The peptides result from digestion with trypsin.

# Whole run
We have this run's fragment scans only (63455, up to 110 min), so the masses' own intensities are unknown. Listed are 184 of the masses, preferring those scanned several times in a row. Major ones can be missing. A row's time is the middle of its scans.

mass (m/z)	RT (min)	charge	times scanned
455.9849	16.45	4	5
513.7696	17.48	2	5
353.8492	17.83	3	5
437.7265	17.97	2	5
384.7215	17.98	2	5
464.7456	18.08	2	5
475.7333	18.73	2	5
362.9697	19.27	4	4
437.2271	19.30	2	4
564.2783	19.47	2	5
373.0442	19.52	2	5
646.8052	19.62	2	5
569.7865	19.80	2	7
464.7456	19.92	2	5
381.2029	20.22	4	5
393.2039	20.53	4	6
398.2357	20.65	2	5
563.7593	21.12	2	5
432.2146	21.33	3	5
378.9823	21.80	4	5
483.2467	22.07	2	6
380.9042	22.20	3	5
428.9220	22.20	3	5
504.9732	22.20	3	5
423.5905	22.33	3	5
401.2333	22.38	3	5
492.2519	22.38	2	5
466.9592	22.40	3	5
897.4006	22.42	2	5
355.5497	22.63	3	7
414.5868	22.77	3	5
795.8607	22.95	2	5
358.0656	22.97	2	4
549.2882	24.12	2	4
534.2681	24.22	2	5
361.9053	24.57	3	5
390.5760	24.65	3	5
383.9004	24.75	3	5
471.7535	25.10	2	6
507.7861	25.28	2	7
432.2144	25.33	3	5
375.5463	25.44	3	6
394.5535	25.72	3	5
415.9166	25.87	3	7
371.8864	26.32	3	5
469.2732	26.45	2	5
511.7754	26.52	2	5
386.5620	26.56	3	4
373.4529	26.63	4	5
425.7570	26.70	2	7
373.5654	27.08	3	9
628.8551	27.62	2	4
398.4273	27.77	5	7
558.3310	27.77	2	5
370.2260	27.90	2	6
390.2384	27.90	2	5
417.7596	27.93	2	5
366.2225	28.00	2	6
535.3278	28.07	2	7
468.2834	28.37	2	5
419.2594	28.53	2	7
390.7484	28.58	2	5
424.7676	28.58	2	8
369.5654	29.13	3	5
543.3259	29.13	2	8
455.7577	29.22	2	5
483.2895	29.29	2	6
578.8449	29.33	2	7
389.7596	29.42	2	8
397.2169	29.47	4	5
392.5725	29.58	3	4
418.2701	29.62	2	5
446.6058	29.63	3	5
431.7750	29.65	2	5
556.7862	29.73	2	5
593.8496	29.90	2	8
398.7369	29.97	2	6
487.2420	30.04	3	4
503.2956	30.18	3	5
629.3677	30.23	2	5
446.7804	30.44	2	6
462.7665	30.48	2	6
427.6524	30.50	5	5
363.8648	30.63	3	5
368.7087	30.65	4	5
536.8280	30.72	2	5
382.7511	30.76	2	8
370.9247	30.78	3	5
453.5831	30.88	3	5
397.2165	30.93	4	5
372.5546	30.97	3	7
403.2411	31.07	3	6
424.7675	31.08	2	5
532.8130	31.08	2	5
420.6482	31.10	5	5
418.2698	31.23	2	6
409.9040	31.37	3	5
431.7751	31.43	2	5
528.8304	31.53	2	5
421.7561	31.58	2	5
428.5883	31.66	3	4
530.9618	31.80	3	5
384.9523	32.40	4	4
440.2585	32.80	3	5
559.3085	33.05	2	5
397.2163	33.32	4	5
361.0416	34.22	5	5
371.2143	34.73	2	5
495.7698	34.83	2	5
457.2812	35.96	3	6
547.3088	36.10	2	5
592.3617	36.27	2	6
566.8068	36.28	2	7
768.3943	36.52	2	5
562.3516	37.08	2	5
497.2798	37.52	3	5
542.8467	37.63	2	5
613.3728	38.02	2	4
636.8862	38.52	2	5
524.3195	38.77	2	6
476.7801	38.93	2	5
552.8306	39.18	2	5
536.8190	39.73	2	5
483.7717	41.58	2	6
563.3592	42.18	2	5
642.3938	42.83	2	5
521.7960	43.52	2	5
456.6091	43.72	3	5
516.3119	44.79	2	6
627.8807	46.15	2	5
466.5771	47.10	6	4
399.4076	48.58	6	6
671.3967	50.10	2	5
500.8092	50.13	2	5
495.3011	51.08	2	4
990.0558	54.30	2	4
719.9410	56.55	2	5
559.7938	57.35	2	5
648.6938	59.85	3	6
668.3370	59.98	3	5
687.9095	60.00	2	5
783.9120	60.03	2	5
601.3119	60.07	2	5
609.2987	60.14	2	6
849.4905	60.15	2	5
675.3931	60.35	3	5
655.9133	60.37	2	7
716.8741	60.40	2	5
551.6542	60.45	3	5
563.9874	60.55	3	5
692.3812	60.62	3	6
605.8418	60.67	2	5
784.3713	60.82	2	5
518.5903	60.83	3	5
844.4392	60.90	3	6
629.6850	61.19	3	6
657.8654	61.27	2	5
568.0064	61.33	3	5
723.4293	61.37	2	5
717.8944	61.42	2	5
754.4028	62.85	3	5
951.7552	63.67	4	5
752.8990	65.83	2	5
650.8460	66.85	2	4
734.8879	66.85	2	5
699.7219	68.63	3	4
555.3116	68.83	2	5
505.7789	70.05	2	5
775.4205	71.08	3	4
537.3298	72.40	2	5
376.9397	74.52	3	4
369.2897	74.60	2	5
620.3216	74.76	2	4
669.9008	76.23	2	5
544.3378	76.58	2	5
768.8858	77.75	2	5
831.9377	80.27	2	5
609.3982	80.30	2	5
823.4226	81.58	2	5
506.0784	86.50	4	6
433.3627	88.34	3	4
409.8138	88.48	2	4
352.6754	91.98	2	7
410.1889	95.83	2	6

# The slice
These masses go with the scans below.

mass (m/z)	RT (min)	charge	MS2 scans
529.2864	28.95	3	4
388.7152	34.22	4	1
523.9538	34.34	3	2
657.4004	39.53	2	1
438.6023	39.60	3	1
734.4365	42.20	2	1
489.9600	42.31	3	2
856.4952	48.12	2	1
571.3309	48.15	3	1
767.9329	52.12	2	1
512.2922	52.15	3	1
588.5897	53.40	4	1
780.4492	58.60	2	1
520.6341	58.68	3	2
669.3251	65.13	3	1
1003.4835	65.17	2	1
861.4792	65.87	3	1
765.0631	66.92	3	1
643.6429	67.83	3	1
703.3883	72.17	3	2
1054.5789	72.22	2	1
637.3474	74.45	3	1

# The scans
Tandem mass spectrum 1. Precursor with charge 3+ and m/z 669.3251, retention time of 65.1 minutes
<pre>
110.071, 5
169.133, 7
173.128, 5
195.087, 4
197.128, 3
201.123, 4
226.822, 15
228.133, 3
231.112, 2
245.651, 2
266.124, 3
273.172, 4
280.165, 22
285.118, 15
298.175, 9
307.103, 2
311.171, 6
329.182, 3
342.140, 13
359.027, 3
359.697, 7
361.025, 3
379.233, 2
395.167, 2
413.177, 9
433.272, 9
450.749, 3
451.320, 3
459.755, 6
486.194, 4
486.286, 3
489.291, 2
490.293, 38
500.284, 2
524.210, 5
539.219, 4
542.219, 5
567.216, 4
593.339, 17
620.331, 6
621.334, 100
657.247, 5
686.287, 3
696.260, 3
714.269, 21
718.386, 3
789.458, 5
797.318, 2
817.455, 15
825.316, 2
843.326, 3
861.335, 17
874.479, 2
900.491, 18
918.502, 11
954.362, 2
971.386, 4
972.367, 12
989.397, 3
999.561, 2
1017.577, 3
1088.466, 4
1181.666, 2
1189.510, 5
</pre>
Putative IDs:
* [TMTpro]-QGMPVTVQFGDEAGHE - 0.99
Assigned peaks:
- immonium H, 110.071
- internal-PV-CO, 169.133
- internal-VT-CO, 173.128
- internal-GH, 195.087
- internal-PV, 197.128
- internal-VT, 201.123
- internal-VQ, 228.133
- internal-AGH, 266.124
- internal-PVT-H2O, 280.165
- y2, 285.118
- internal-PVT, 298.175
- internal-TVQ-H2O, 311.171
- internal-TVQ, 329.182
- y3, 342.140
- y4-H2O, 395.167
- y4, 413.177
- b1, 433.272
- y9-H2O^2, 486.194
- b2, 490.293
- y5-H2O, 524.210
- y5, 542.219
- a3, 593.339
- b3, 621.334
- y6, 657.247
- y7-H2O, 696.260
- y7, 714.269
- b4, 718.386
- a5, 789.458
- b5, 817.455
- y8-H2O, 843.326
- y8, 861.335
- b6-H2O, 900.491
- b6, 918.502
- y9-H2O, 971.386
- y9-NH3, 972.367
- y9, 989.397
- b7-H2O, 999.561
- b7, 1017.577
- y10, 1088.466
- y11, 1189.510

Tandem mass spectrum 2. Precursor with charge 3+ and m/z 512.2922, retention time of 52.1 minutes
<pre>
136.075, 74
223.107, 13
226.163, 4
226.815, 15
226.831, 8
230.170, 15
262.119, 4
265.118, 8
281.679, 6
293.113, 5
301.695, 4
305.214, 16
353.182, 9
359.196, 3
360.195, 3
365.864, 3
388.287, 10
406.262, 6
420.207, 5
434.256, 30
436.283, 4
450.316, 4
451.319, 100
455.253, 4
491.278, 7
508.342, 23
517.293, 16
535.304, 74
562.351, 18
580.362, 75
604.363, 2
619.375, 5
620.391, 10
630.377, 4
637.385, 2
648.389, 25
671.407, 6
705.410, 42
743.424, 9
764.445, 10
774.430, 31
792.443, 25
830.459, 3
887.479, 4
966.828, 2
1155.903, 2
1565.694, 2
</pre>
Putative IDs:
* [TMTpro]-ETLGSYEK[TMTpro] - 0.99
Assigned peaks:
- immonium Y, 136.075
- y1^2, 226.163
- internal-YE-CO, 265.118
- y2-H2O^2, 281.679
- internal-YE, 293.113
- tag ion, 305.214
- a1, 406.262
- b1, 434.256
- y1, 451.319
- b2-H2O, 517.293
- b2, 535.304
- y2-H2O, 562.351
- y2, 580.362
- a3, 620.391
- b3-H2O, 630.377
- b3, 648.389
- b4, 705.410
- y3, 743.424
- a5, 764.445
- b5-H2O, 774.430
- b5, 792.443
- y4, 830.459
- y5, 887.479

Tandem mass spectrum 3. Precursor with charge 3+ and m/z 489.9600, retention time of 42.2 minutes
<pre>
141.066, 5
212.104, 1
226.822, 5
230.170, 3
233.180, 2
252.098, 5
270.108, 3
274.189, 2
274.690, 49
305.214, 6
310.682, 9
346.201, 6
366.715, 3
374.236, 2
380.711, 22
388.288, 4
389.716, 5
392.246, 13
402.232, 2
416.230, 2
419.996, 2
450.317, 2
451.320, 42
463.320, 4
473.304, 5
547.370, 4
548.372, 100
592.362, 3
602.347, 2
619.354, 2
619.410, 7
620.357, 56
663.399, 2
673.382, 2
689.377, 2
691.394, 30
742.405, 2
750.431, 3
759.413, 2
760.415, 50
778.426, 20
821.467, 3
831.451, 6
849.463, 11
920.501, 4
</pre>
Putative IDs:
* [TMTpro]-SVEASAAPK[TMTpro] - 0.99
Assigned peaks:
- y2^2, 274.690
- tag ion, 305.214
- b1, 392.246
- y1, 451.320
- a2, 463.320
- b2-H2O, 473.304
- y2, 548.372
- a3, 592.362
- b3-H2O, 602.347
- y3, 619.410
- b3, 620.357
- a4, 663.399
- b4-H2O, 673.382
- b4, 691.394
- a5, 750.431
- b5-H2O, 760.415
- b5, 778.426
- a6, 821.467
- b6-H2O, 831.451
- b6, 849.463
- b7, 920.501

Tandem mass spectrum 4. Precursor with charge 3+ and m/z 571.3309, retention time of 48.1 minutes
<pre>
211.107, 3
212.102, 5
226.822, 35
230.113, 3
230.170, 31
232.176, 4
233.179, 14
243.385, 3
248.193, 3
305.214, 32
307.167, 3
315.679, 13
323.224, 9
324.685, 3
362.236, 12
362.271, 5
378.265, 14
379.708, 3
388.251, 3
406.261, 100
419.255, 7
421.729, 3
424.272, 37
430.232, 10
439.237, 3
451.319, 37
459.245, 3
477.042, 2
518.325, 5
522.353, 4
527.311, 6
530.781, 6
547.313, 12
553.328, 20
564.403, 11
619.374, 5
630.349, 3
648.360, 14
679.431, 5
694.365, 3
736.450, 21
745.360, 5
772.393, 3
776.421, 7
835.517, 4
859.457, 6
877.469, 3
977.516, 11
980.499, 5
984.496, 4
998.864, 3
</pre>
Putative IDs:
* [TMTpro]-NQTQTVGDIK[TMTpro] - 0.99
Assigned peaks:
- tag ion, 305.214
- b1, 419.255
- internal-TQTV, 430.232
- y1, 451.319
- b2, 547.313
- y2, 564.403
- b3-H2O, 630.349
- b3, 648.360
- y3, 679.431
- y4, 736.450
- b4, 776.421
- y5, 835.517
- b5-H2O, 859.457
- b5, 877.469

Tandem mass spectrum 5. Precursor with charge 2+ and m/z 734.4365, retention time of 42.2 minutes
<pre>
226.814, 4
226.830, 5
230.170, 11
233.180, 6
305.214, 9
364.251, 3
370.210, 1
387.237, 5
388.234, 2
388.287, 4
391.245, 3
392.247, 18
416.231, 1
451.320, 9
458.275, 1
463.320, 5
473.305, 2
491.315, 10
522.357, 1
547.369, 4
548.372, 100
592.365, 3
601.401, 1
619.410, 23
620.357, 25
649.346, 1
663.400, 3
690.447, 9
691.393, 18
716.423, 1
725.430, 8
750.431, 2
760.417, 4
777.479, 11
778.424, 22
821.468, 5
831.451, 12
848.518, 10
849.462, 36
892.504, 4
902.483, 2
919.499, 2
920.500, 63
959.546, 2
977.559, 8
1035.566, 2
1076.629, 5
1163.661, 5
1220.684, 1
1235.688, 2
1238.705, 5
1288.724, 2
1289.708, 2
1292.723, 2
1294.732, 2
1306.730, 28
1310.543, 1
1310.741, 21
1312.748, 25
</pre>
Same neutral mass as scan 3, in a different charge state and at about the same time. Shared peaks include that scan's b3, b4, b5, b6, b7, y1, y2 and y3.
Putative IDs:
* [TMTpro]-SVEASAAPK[TMTpro] - 0.99
Assigned peaks:
- tag ion, 305.214
- a1, 364.251
- b1, 392.247
- y1, 451.320
- a2, 463.320
- b2-H2O, 473.305
- b2, 491.315
- y2, 548.372
- a3, 592.365
- y3-H2O, 601.401
- y3, 619.410
- b3, 620.357
- a4, 663.400
- y4, 690.447
- b4, 691.393
- prec-H2O^2, 725.430
- a5, 750.431
- b5-H2O, 760.417
- y5, 777.479
- b5, 778.424
- a6, 821.468
- b6-H2O, 831.451
- y6, 848.518
- b6, 849.462
- a7, 892.504
- b7-H2O, 902.483
- b7, 920.500
- y7-H2O, 959.546
- y7, 977.559
- y8, 1076.629

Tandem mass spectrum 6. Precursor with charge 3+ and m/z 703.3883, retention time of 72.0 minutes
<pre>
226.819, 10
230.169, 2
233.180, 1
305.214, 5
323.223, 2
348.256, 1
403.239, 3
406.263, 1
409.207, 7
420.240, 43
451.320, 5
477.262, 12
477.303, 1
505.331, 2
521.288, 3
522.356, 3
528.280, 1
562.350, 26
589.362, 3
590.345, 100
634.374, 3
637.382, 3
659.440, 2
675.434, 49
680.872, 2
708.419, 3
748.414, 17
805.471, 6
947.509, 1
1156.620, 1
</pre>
Putative IDs:
* [TMTpro]-TDLNPPVDFPADAK[TMTpro] - 0.99
Assigned peaks:
- tag ion, 305.214
- y5^2, 403.239
- b1, 406.263
- y1, 451.320
- y2-NH3, 505.331
- b2, 521.288
- y2, 522.356
- b3, 634.374
- y3, 637.382
- y10^2, 680.872
- y4, 708.419
- b4, 748.414
- y5, 805.471
- b8, 1156.620

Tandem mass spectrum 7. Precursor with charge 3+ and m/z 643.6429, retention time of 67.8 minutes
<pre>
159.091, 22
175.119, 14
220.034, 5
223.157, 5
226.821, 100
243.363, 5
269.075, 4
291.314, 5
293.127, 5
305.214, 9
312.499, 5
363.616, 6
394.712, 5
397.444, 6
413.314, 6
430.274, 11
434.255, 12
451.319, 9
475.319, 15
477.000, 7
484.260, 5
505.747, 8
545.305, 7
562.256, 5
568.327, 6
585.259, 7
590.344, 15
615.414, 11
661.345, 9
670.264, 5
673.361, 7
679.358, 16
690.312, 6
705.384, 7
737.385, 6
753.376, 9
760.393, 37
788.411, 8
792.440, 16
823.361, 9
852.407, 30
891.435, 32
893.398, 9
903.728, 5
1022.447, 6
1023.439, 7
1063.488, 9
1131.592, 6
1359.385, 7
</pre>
Putative IDs:
* [TMTpro]-EVGM[Oxidation]DWMSQDLAAR - 0.99
Assigned peaks:
- immonium W, 159.091
- y1, 175.119
- tag ion, 305.214
- y4, 430.274
- b1, 434.255
- y5, 545.305
- b3, 590.344
- y6, 673.361
- b4, 737.385
- y7, 760.393
- b5-CH4SO, 788.411
- b5, 852.407
- y8, 891.435
Probably co-isolated: [TMTpro]-EGTSIIEAMQQSGDR/3 at m/z 642.66, with y5 562.256, b4 679.358, y6 690.312, b5 792.440

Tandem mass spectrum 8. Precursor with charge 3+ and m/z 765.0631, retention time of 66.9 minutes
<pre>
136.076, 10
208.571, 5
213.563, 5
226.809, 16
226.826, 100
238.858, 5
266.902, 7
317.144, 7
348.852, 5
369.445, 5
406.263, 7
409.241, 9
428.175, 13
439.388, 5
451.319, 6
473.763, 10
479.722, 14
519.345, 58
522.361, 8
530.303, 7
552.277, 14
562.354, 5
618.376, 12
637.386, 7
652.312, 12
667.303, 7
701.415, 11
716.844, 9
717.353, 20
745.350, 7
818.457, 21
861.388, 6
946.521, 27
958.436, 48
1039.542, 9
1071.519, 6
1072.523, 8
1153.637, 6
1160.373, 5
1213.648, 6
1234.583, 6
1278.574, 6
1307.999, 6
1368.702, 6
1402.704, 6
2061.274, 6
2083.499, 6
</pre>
Putative IDs:
* [TMTpro]-TIPSDQLYLPGHDYVDR - 0.99
Assigned peaks:
- immonium Y, 136.076
- b1, 406.263
- internal-PSDQ, 428.175
- y8^2, 479.722
- b2, 519.345
- y4, 552.277
- y5, 667.303
- b5, 818.457
- y7, 861.388
- b6, 946.521
- y8, 958.436
- y9, 1071.519
- y9 13C, 1072.523
- y10, 1234.583

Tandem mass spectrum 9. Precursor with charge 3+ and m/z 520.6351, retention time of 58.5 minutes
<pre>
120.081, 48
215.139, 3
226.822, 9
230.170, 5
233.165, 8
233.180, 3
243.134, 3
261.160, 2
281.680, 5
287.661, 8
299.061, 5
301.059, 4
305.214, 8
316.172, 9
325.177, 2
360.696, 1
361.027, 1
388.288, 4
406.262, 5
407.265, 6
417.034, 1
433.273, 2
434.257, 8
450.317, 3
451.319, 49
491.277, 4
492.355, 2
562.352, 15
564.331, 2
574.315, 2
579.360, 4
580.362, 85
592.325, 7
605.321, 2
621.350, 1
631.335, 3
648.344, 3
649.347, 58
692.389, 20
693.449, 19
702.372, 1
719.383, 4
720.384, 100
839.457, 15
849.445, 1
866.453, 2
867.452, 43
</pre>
Putative IDs:
* [TMTpro]-EGTGAFIEK[TMTpro] - 0.99
Assigned peaks:
- immonium F, 120.081
- internal-IE-CO, 215.139
- internal-FI-CO, 233.165
- internal-IE, 243.134
- internal-FI, 261.160
- y2-H2O^2, 281.680
- tag ion, 305.214
- a1, 406.262
- b1, 434.257
- y1, 451.319
- b2, 491.277
- y2-H2O, 562.352
- a3, 564.331
- b3-H2O, 574.315
- y2, 580.362
- b3, 592.325
- a4, 621.350
- b4-H2O, 631.335
- b4, 649.347
- a5, 692.389
- y3, 693.449
- b5-H2O, 702.372
- b5, 720.384
- a6, 839.457
- b6-H2O, 849.445
- b6, 867.452

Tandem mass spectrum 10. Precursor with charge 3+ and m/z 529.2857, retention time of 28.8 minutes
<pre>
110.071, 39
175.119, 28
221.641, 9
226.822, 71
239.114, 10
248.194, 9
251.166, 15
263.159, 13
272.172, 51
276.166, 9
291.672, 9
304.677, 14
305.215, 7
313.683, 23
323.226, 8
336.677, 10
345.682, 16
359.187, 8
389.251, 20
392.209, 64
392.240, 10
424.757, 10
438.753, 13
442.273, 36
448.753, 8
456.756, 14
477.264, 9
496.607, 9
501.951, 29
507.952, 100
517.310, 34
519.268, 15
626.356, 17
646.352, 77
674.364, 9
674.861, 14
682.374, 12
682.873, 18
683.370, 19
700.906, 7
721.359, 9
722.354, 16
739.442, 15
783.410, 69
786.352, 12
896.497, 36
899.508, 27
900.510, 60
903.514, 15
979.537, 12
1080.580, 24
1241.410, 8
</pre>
Putative IDs:
* [TMTpro]-HTM[Oxidation]IHEQITR - 0.99
Assigned peaks:
- immonium H, 110.071
- y1, 175.119
- b1^2, 221.641
- b2-H2O^2, 263.159
- y2, 276.166
- tag ion, 305.215
- b3-H2O^2, 336.677
- b3^2, 345.682
- y3, 389.251
- y6^2, 392.209
- b1, 442.273
- y7^2, 448.753
- prec-CH4SO^3, 507.952
- y4, 517.310
- b3-CH4SO, 626.356
- y5, 646.352
- b4-CH4SO, 739.442
- y6, 783.410
- y7, 896.497
- y8-CH4SO, 979.537
- y9-CH4SO, 1080.580

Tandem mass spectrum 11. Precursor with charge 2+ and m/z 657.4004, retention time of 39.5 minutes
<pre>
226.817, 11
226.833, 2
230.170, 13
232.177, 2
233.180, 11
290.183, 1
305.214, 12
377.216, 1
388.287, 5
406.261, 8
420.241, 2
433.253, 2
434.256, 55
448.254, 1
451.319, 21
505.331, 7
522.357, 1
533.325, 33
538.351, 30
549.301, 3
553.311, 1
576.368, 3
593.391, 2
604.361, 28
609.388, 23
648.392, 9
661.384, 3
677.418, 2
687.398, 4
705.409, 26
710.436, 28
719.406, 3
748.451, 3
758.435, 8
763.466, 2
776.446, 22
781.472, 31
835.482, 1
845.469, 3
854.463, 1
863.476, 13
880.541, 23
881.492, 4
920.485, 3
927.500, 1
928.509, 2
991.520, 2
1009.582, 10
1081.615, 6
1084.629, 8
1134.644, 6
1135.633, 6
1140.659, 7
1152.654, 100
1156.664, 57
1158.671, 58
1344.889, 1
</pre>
Putative IDs:
* [TMTpro]-EVATASK[TMTpro] - 0.99
Assigned peaks:
- tag ion, 305.214
- a1, 406.261
- b1, 434.256
- y1, 451.319
- a2, 505.331
- b2, 533.325
- y2, 538.351
- a3, 576.368
- b3, 604.361
- y3, 609.388
- prec-H2O^2, 648.392
- a4, 677.418
- b4-H2O, 687.398
- b4, 705.409
- y4, 710.436
- a5, 748.451
- b5-H2O, 758.435
- y5-H2O, 763.466
- b5, 776.446
- y5, 781.472
- a6, 835.482
- b6-H2O, 845.469
- b6, 863.476
- y6, 880.541

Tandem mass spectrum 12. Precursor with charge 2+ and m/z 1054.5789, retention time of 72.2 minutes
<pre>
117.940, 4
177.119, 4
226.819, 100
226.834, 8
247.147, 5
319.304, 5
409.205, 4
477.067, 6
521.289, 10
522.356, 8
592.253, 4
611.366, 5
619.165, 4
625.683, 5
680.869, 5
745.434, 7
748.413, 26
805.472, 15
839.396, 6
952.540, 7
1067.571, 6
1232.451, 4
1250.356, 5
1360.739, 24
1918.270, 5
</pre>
The same neutral mass as scan 6, in a different charge state and at about the same time. Recurring here: scan 6's b2, b4, y2, y5 and y10^2.
Putative IDs:
* [TMTpro]-TDLNPPVDFPADAK[TMTpro] - 0.90
Assigned peaks:
- internal-PPVD, 409.205
- b2, 521.289
- y2, 522.356
- y10^2, 680.869
- b4, 748.413
- y5, 805.472
- y6, 952.540
- y7, 1067.571
- y10, 1360.739

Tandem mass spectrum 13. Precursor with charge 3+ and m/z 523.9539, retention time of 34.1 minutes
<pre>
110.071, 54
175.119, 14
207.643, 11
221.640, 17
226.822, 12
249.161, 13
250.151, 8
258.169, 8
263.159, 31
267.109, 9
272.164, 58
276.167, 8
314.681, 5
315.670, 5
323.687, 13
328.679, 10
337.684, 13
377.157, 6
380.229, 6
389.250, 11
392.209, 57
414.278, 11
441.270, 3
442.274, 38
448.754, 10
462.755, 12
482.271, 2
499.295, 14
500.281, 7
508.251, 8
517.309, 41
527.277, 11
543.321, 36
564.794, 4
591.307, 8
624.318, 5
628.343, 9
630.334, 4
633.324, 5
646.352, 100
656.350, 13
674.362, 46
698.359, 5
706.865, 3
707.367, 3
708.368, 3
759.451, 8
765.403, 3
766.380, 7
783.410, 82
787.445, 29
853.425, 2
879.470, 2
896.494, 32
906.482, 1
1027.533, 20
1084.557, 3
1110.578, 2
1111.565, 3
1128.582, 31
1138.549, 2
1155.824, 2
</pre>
Against scan 10, the neutral mass is about 16.00 Da lighter. Shared peaks include that scan's y2, y3, y4, y5, y6, y6^2, y7 and y7^2. Moved by the same mass, divided by the ion's charge: scan 10's b3^2 to 337.684.
Putative IDs:
* [TMTpro]-HTMIHEQITR - 0.99
Assigned peaks:
- immonium H, 110.071
- y1, 175.119
- b1^2, 221.640
- y4-H2O^2, 250.151
- b2-H2O^2, 263.159
- internal-HE, 267.109
- b2^2, 272.164
- y2, 276.167
- b3-H2O^2, 328.679
- b3^2, 337.684
- y3, 389.250
- y6^2, 392.209
- a1, 414.278
- b1, 442.274
- y7^2, 448.754
- b5^2, 462.755
- y4-H2O, 499.295
- y4-NH3, 500.281
- internal-IHEQ, 508.251
- y4, 517.309
- b6^2, 527.277
- b2, 543.321
- y9^2, 564.794
- b7^2, 591.307
- y5-H2O, 628.343
- y5, 646.352
- b3-H2O, 656.350
- b3, 674.362
- a4, 759.451
- y6-H2O, 765.403
- y6-NH3, 766.380
- y6, 783.410
- b4, 787.445
- y7-NH3, 879.470
- y7, 896.494
- y8, 1027.533
- y9-H2O, 1110.578
- y9-NH3, 1111.565
- y9, 1128.582

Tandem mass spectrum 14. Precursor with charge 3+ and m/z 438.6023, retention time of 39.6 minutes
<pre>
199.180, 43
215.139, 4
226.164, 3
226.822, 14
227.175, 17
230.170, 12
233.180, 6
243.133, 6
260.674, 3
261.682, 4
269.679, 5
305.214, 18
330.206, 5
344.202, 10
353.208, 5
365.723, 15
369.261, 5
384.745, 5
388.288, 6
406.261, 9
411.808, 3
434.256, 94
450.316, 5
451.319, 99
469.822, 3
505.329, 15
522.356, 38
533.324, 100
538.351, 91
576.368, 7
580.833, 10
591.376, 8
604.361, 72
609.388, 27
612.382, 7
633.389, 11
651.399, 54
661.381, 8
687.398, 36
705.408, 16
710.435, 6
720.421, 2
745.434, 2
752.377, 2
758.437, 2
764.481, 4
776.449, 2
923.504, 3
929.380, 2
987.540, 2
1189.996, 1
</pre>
The same neutral mass as scan 11, in a different charge state and at about the same time. Shared peaks include scan 11's b2, b3, b4, b5, y1, y2, y3 and y4.
Putative IDs:
* [TMTpro]-EVATASK[TMTpro] - 0.99
Assigned peaks:
- y1^2, 226.164
- y2-H2O^2, 260.674
- y2^2, 269.679
- tag ion, 305.214
- a1, 406.261
- b1, 434.256
- y1, 451.319
- a2, 505.329
- b2, 533.324
- y2, 538.351
- a3, 576.368
- y3-H2O, 591.376
- b3, 604.361
- y3, 609.388
- b4-H2O, 687.398
- b4, 705.408
- y4, 710.435
- b5-H2O, 758.437
- b5, 776.449

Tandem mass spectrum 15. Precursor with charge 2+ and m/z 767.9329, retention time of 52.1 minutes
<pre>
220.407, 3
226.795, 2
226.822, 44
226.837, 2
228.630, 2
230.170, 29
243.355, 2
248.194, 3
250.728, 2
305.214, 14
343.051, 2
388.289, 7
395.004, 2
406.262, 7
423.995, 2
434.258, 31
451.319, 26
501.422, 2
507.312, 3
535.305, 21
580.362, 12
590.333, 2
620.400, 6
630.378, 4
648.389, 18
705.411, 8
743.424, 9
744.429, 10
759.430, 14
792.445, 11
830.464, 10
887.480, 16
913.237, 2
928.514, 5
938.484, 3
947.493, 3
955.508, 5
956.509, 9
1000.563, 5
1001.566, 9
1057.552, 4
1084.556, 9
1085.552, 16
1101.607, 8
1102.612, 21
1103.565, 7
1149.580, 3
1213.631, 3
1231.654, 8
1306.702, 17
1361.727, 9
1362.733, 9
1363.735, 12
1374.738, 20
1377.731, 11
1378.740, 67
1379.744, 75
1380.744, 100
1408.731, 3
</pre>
The same neutral mass as scan 2, in a different charge state and at about the same time. Shared peaks include that scan's b3, b4, b5, y1, y2, y3, y4 and y5.
Putative IDs:
* [TMTpro]-ETLGSYEK[TMTpro] - 0.99
Assigned peaks:
- tag ion, 305.214
- a1, 406.262
- b1, 434.258
- y1, 451.319
- a2, 507.312
- b2, 535.305
- y2, 580.362
- a3, 620.400
- b3-H2O, 630.378
- b3, 648.389
- b4, 705.411
- y3, 743.424
- b5, 792.445
- y4, 830.464
- y5, 887.480
- b6, 955.508
- y6, 1000.563
- b7, 1084.556
- y7, 1101.607

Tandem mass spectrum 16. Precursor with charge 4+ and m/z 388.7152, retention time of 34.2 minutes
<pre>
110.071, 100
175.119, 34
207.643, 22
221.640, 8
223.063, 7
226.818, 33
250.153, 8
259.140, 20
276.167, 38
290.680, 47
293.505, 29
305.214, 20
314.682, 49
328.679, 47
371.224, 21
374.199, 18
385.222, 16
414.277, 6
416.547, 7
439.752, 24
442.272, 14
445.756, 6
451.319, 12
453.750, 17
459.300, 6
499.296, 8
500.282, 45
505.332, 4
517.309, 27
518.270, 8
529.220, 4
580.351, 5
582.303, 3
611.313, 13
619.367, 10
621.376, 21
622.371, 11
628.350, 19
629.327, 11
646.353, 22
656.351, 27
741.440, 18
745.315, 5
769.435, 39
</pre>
Putative IDs: unknown

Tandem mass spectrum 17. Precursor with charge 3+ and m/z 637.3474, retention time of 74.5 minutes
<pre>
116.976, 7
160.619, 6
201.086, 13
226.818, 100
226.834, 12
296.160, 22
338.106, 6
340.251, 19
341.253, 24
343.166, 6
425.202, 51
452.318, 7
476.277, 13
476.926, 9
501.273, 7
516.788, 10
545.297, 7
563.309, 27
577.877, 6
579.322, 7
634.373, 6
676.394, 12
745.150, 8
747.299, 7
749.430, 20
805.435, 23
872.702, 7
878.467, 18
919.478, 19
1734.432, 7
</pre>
Putative IDs:
* [TMTpro]-GNSLENLELGYIQR - 0.99
Assigned peaks:
- b2, 476.277
- b3-H2O, 545.297
- b3, 563.309
- y4, 579.322
- b4, 676.394
- y6, 749.430
- b5, 805.435
- y7, 878.467
- b6, 919.478

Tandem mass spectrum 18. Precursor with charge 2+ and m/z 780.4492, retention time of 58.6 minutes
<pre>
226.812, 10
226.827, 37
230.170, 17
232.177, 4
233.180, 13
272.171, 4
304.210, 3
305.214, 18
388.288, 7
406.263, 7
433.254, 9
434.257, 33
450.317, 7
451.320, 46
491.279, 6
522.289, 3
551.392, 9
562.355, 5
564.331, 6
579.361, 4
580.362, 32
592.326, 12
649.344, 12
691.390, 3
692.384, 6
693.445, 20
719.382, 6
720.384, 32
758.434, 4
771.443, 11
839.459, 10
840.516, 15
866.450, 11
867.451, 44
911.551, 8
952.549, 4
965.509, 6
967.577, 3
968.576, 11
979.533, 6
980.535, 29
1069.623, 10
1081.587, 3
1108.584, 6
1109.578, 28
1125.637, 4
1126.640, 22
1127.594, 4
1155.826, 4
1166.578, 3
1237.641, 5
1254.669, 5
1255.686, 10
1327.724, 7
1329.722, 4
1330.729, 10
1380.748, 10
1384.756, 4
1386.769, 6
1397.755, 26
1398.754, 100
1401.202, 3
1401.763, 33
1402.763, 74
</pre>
The same neutral mass as scan 9, at another charge and at about the same time. The peaks in common include scan 9's b2, b3, b4, b5, b6, y1, y2 and y3.
Putative IDs:
* [TMTpro]-EGTGAFIEK[TMTpro] - 0.99
Assigned peaks:
- tag ion, 305.214
- a1, 406.263
- b1, 434.257
- y1, 451.320
- b2, 491.279
- y2-H2O, 562.355
- a3, 564.331
- y2, 580.362
- b3, 592.326
- b4, 649.344
- a5, 692.384
- y3, 693.445
- b5, 720.384
- prec-H2O^2, 771.443
- a6, 839.459
- y4, 840.516
- b6, 867.451
- y5, 911.551
- y6, 968.576
- b7, 980.535
- y7, 1069.623
- a8, 1081.587
- b8, 1109.578
- y8, 1126.640

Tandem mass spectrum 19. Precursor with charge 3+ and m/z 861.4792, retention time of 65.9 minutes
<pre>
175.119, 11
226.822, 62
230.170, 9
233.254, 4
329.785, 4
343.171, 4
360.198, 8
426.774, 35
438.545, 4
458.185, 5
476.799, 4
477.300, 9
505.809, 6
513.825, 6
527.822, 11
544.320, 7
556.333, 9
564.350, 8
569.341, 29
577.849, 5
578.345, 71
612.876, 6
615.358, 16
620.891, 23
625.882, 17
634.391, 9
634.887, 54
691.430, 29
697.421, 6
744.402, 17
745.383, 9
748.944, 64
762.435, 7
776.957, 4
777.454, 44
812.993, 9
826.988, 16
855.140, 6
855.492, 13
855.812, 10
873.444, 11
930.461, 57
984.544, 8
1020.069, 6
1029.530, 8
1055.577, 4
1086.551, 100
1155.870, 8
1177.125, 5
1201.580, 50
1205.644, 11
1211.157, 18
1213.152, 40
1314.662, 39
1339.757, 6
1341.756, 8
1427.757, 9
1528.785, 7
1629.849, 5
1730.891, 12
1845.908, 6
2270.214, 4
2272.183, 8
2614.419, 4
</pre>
Putative IDs:
* [TMTpro]-K[TMTpro]DTTTIIDGVGEEAAIQGR - 0.99
Assigned peaks:
- y1, 175.119
- y3-NH3, 343.171
- y3, 360.198
- b2^2, 426.774
- b3^2, 477.300
- b4^2, 527.822
- y5, 544.320
- b5-H2O^2, 569.341
- b5^2, 578.345
- y6, 615.358
- b6-H2O^2, 625.882
- b6^2, 634.887
- b7^2, 691.430
- y7, 744.402
- b8^2, 748.944
- b9^2, 777.454
- b10^2, 826.988
- b11^2, 855.492
- prec-NH3^3, 855.812
- y8, 873.444
- y9, 930.461
- b13^2, 984.544
- b14^2, 1020.069
- y10, 1029.530
- b15^2, 1055.577
- y11, 1086.551
- y12, 1201.580
- y13, 1314.662
- y14, 1427.757
- y15, 1528.785
- y16, 1629.849
- y17, 1730.891
- y18, 1845.908

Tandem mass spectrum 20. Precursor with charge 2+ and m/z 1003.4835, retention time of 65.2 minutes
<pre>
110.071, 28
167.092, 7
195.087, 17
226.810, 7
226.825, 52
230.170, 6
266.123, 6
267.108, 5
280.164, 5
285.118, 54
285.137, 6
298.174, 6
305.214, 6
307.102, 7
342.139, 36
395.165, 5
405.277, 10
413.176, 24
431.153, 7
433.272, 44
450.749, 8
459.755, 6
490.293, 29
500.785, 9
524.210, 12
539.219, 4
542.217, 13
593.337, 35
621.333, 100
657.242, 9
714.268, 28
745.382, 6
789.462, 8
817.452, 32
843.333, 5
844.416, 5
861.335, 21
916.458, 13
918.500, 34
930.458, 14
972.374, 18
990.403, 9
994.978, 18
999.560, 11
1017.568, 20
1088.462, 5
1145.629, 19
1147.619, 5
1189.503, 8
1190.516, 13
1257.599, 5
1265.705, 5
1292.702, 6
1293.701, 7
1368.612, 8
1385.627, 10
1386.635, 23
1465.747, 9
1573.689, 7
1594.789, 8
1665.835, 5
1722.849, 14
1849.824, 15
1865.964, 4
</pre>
The same neutral mass as scan 1, in a different charge state and at about the same time. Shared peaks include that scan's y3, y4, y5, y6, y7, y8, y10 and y11.
Putative IDs:
* [TMTpro]-QGMPVTVQFGDEAGHE - 0.99
Assigned peaks:
- immonium H, 110.071
- internal-GH-CO, 167.092
- internal-GH, 195.087
- internal-AGH, 266.123
- y2-H2O, 267.108
- internal-PVT-H2O, 280.164
- y2, 285.118
- internal-PVT, 298.174
- tag ion, 305.214
- y3, 342.139
- y4-H2O, 395.165
- a1, 405.277
- y4, 413.176
- b1, 433.272
- b2, 490.293
- y5-H2O, 524.210
- y5, 542.217
- a3, 593.337
- b3, 621.333
- y6, 657.242
- y7, 714.268
- a5, 789.462
- b5, 817.452
- y8, 861.335
- b6, 918.500
- y9-NH3, 972.374
- b7-H2O, 999.560
- b7, 1017.568
- y10, 1088.462
- b8, 1145.629
- y11, 1189.503
- b9, 1292.702
- b9 13C, 1293.701
- y13-NH3, 1368.612
- y13, 1385.627
- y15, 1573.689

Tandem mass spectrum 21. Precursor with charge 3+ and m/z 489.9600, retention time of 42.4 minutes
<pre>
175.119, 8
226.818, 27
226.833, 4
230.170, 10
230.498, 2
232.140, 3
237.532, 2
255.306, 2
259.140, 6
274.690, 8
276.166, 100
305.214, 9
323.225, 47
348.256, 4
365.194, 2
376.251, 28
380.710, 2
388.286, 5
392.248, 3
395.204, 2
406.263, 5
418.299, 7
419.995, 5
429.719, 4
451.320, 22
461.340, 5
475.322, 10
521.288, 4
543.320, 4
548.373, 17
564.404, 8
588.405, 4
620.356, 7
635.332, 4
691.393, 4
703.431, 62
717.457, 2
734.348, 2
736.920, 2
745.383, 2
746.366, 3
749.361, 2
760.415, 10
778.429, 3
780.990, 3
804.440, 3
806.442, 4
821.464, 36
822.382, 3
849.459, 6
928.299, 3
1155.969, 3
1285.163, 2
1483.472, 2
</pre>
The same precursor as scan 3 and at about the same time. Recurring here: that scan's b1, b3, b4, b5, b6, y1, y2 and y2^2.
Putative IDs:
* [TMTpro]-SVEASAAPK[TMTpro] - 0.90
Assigned peaks:
- y2^2, 274.690
- tag ion, 305.214
- b1, 392.248
- y1, 451.320
- y2, 548.373
- b3, 620.356
- b4, 691.393
- b5-H2O, 760.415
- b5, 778.429
- a6, 821.464
- b6, 849.459

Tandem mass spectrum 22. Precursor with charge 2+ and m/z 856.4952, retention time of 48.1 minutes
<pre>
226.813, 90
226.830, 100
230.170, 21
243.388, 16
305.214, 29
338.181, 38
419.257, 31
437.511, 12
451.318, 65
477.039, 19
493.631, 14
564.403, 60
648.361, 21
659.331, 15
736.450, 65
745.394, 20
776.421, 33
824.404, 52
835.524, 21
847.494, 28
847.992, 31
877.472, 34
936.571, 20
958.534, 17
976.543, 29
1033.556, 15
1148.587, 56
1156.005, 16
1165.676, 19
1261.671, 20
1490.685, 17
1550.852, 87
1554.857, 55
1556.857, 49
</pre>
Same neutral mass as scan 4, in a different charge state and at about the same time. The peaks in common include that scan's b1, b3, b4, b5, y1, y2, y4 and y5.
Putative IDs:
* [TMTpro]-NQTQTVGDIK[TMTpro] - 0.99
Assigned peaks:
- tag ion, 305.214
- b1, 419.257
- y1, 451.318
- y2, 564.403
- b3, 648.361
- y4, 736.450
- b4, 776.421
- y5, 835.524
- prec-H2O^2, 847.494
- prec-NH3^2, 847.992
- b5, 877.472
- y6, 936.571
- b6-H2O, 958.534
- b6, 976.543
- b7, 1033.556
- b8, 1148.587
- y8, 1165.676
- b9, 1261.671

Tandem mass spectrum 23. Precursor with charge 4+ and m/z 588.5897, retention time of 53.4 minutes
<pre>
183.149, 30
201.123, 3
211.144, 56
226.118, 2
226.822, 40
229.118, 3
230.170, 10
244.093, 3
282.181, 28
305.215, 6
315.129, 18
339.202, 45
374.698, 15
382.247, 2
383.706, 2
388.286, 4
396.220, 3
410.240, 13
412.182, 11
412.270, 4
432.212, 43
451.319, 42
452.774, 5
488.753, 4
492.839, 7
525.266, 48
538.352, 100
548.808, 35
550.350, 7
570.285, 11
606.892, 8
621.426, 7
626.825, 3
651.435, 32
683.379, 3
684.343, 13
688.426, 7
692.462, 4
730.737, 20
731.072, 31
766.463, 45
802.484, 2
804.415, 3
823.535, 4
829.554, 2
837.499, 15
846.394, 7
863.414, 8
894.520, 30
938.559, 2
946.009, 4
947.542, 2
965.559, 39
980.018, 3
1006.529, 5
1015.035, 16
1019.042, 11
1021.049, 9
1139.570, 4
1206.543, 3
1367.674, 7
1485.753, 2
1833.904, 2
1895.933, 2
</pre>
Putative IDs:
* [TMTpro]-RDGDDIYLDTK[TMTpro]K[TMTpro] - 0.99
Assigned peaks:
- tag ion, 305.215
- b4^2, 374.698
- b5^2, 432.212
- y1, 451.319
- b6^2, 488.753
- y3^2, 492.839
- y4^2, 550.350
- b7^2, 570.285
- y5^2, 606.892
- b8^2, 626.825
- b9^2, 684.343
- y6^2, 688.426
- y8^2, 802.484
- b5-NH3, 846.394
- b5, 863.414
- y11^2, 946.009
- b7, 1139.570
- b9, 1367.674

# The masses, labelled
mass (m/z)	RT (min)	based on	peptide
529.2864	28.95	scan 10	[TMTpro]-HTM[Oxidation]IHEQITR
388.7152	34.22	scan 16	unassigned
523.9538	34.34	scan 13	[TMTpro]-HTMIHEQITR
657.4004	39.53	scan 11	[TMTpro]-EVATASK[TMTpro]
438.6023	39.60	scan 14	[TMTpro]-EVATASK[TMTpro]
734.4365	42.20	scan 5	[TMTpro]-SVEASAAPK[TMTpro]
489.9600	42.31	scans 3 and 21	[TMTpro]-SVEASAAPK[TMTpro]
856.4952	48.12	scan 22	[TMTpro]-NQTQTVGDIK[TMTpro]
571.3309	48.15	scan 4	[TMTpro]-NQTQTVGDIK[TMTpro]
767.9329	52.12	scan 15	[TMTpro]-ETLGSYEK[TMTpro]
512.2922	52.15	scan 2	[TMTpro]-ETLGSYEK[TMTpro]
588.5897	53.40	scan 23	[TMTpro]-RDGDDIYLDTK[TMTpro]K[TMTpro]
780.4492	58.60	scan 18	[TMTpro]-EGTGAFIEK[TMTpro]
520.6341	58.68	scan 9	[TMTpro]-EGTGAFIEK[TMTpro]
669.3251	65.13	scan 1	[TMTpro]-QGMPVTVQFGDEAGHE
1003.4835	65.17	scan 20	[TMTpro]-QGMPVTVQFGDEAGHE
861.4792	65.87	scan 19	[TMTpro]-K[TMTpro]DTTTIIDGVGEEAAIQGR
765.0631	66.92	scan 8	[TMTpro]-TIPSDQLYLPGHDYVDR
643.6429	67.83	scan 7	[TMTpro]-EVGM[Oxidation]DWMSQDLAAR
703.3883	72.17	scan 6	[TMTpro]-TDLNPPVDFPADAK[TMTpro]
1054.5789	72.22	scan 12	[TMTpro]-TDLNPPVDFPADAK[TMTpro]
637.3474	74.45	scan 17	[TMTpro]-GNSLENLELGYIQR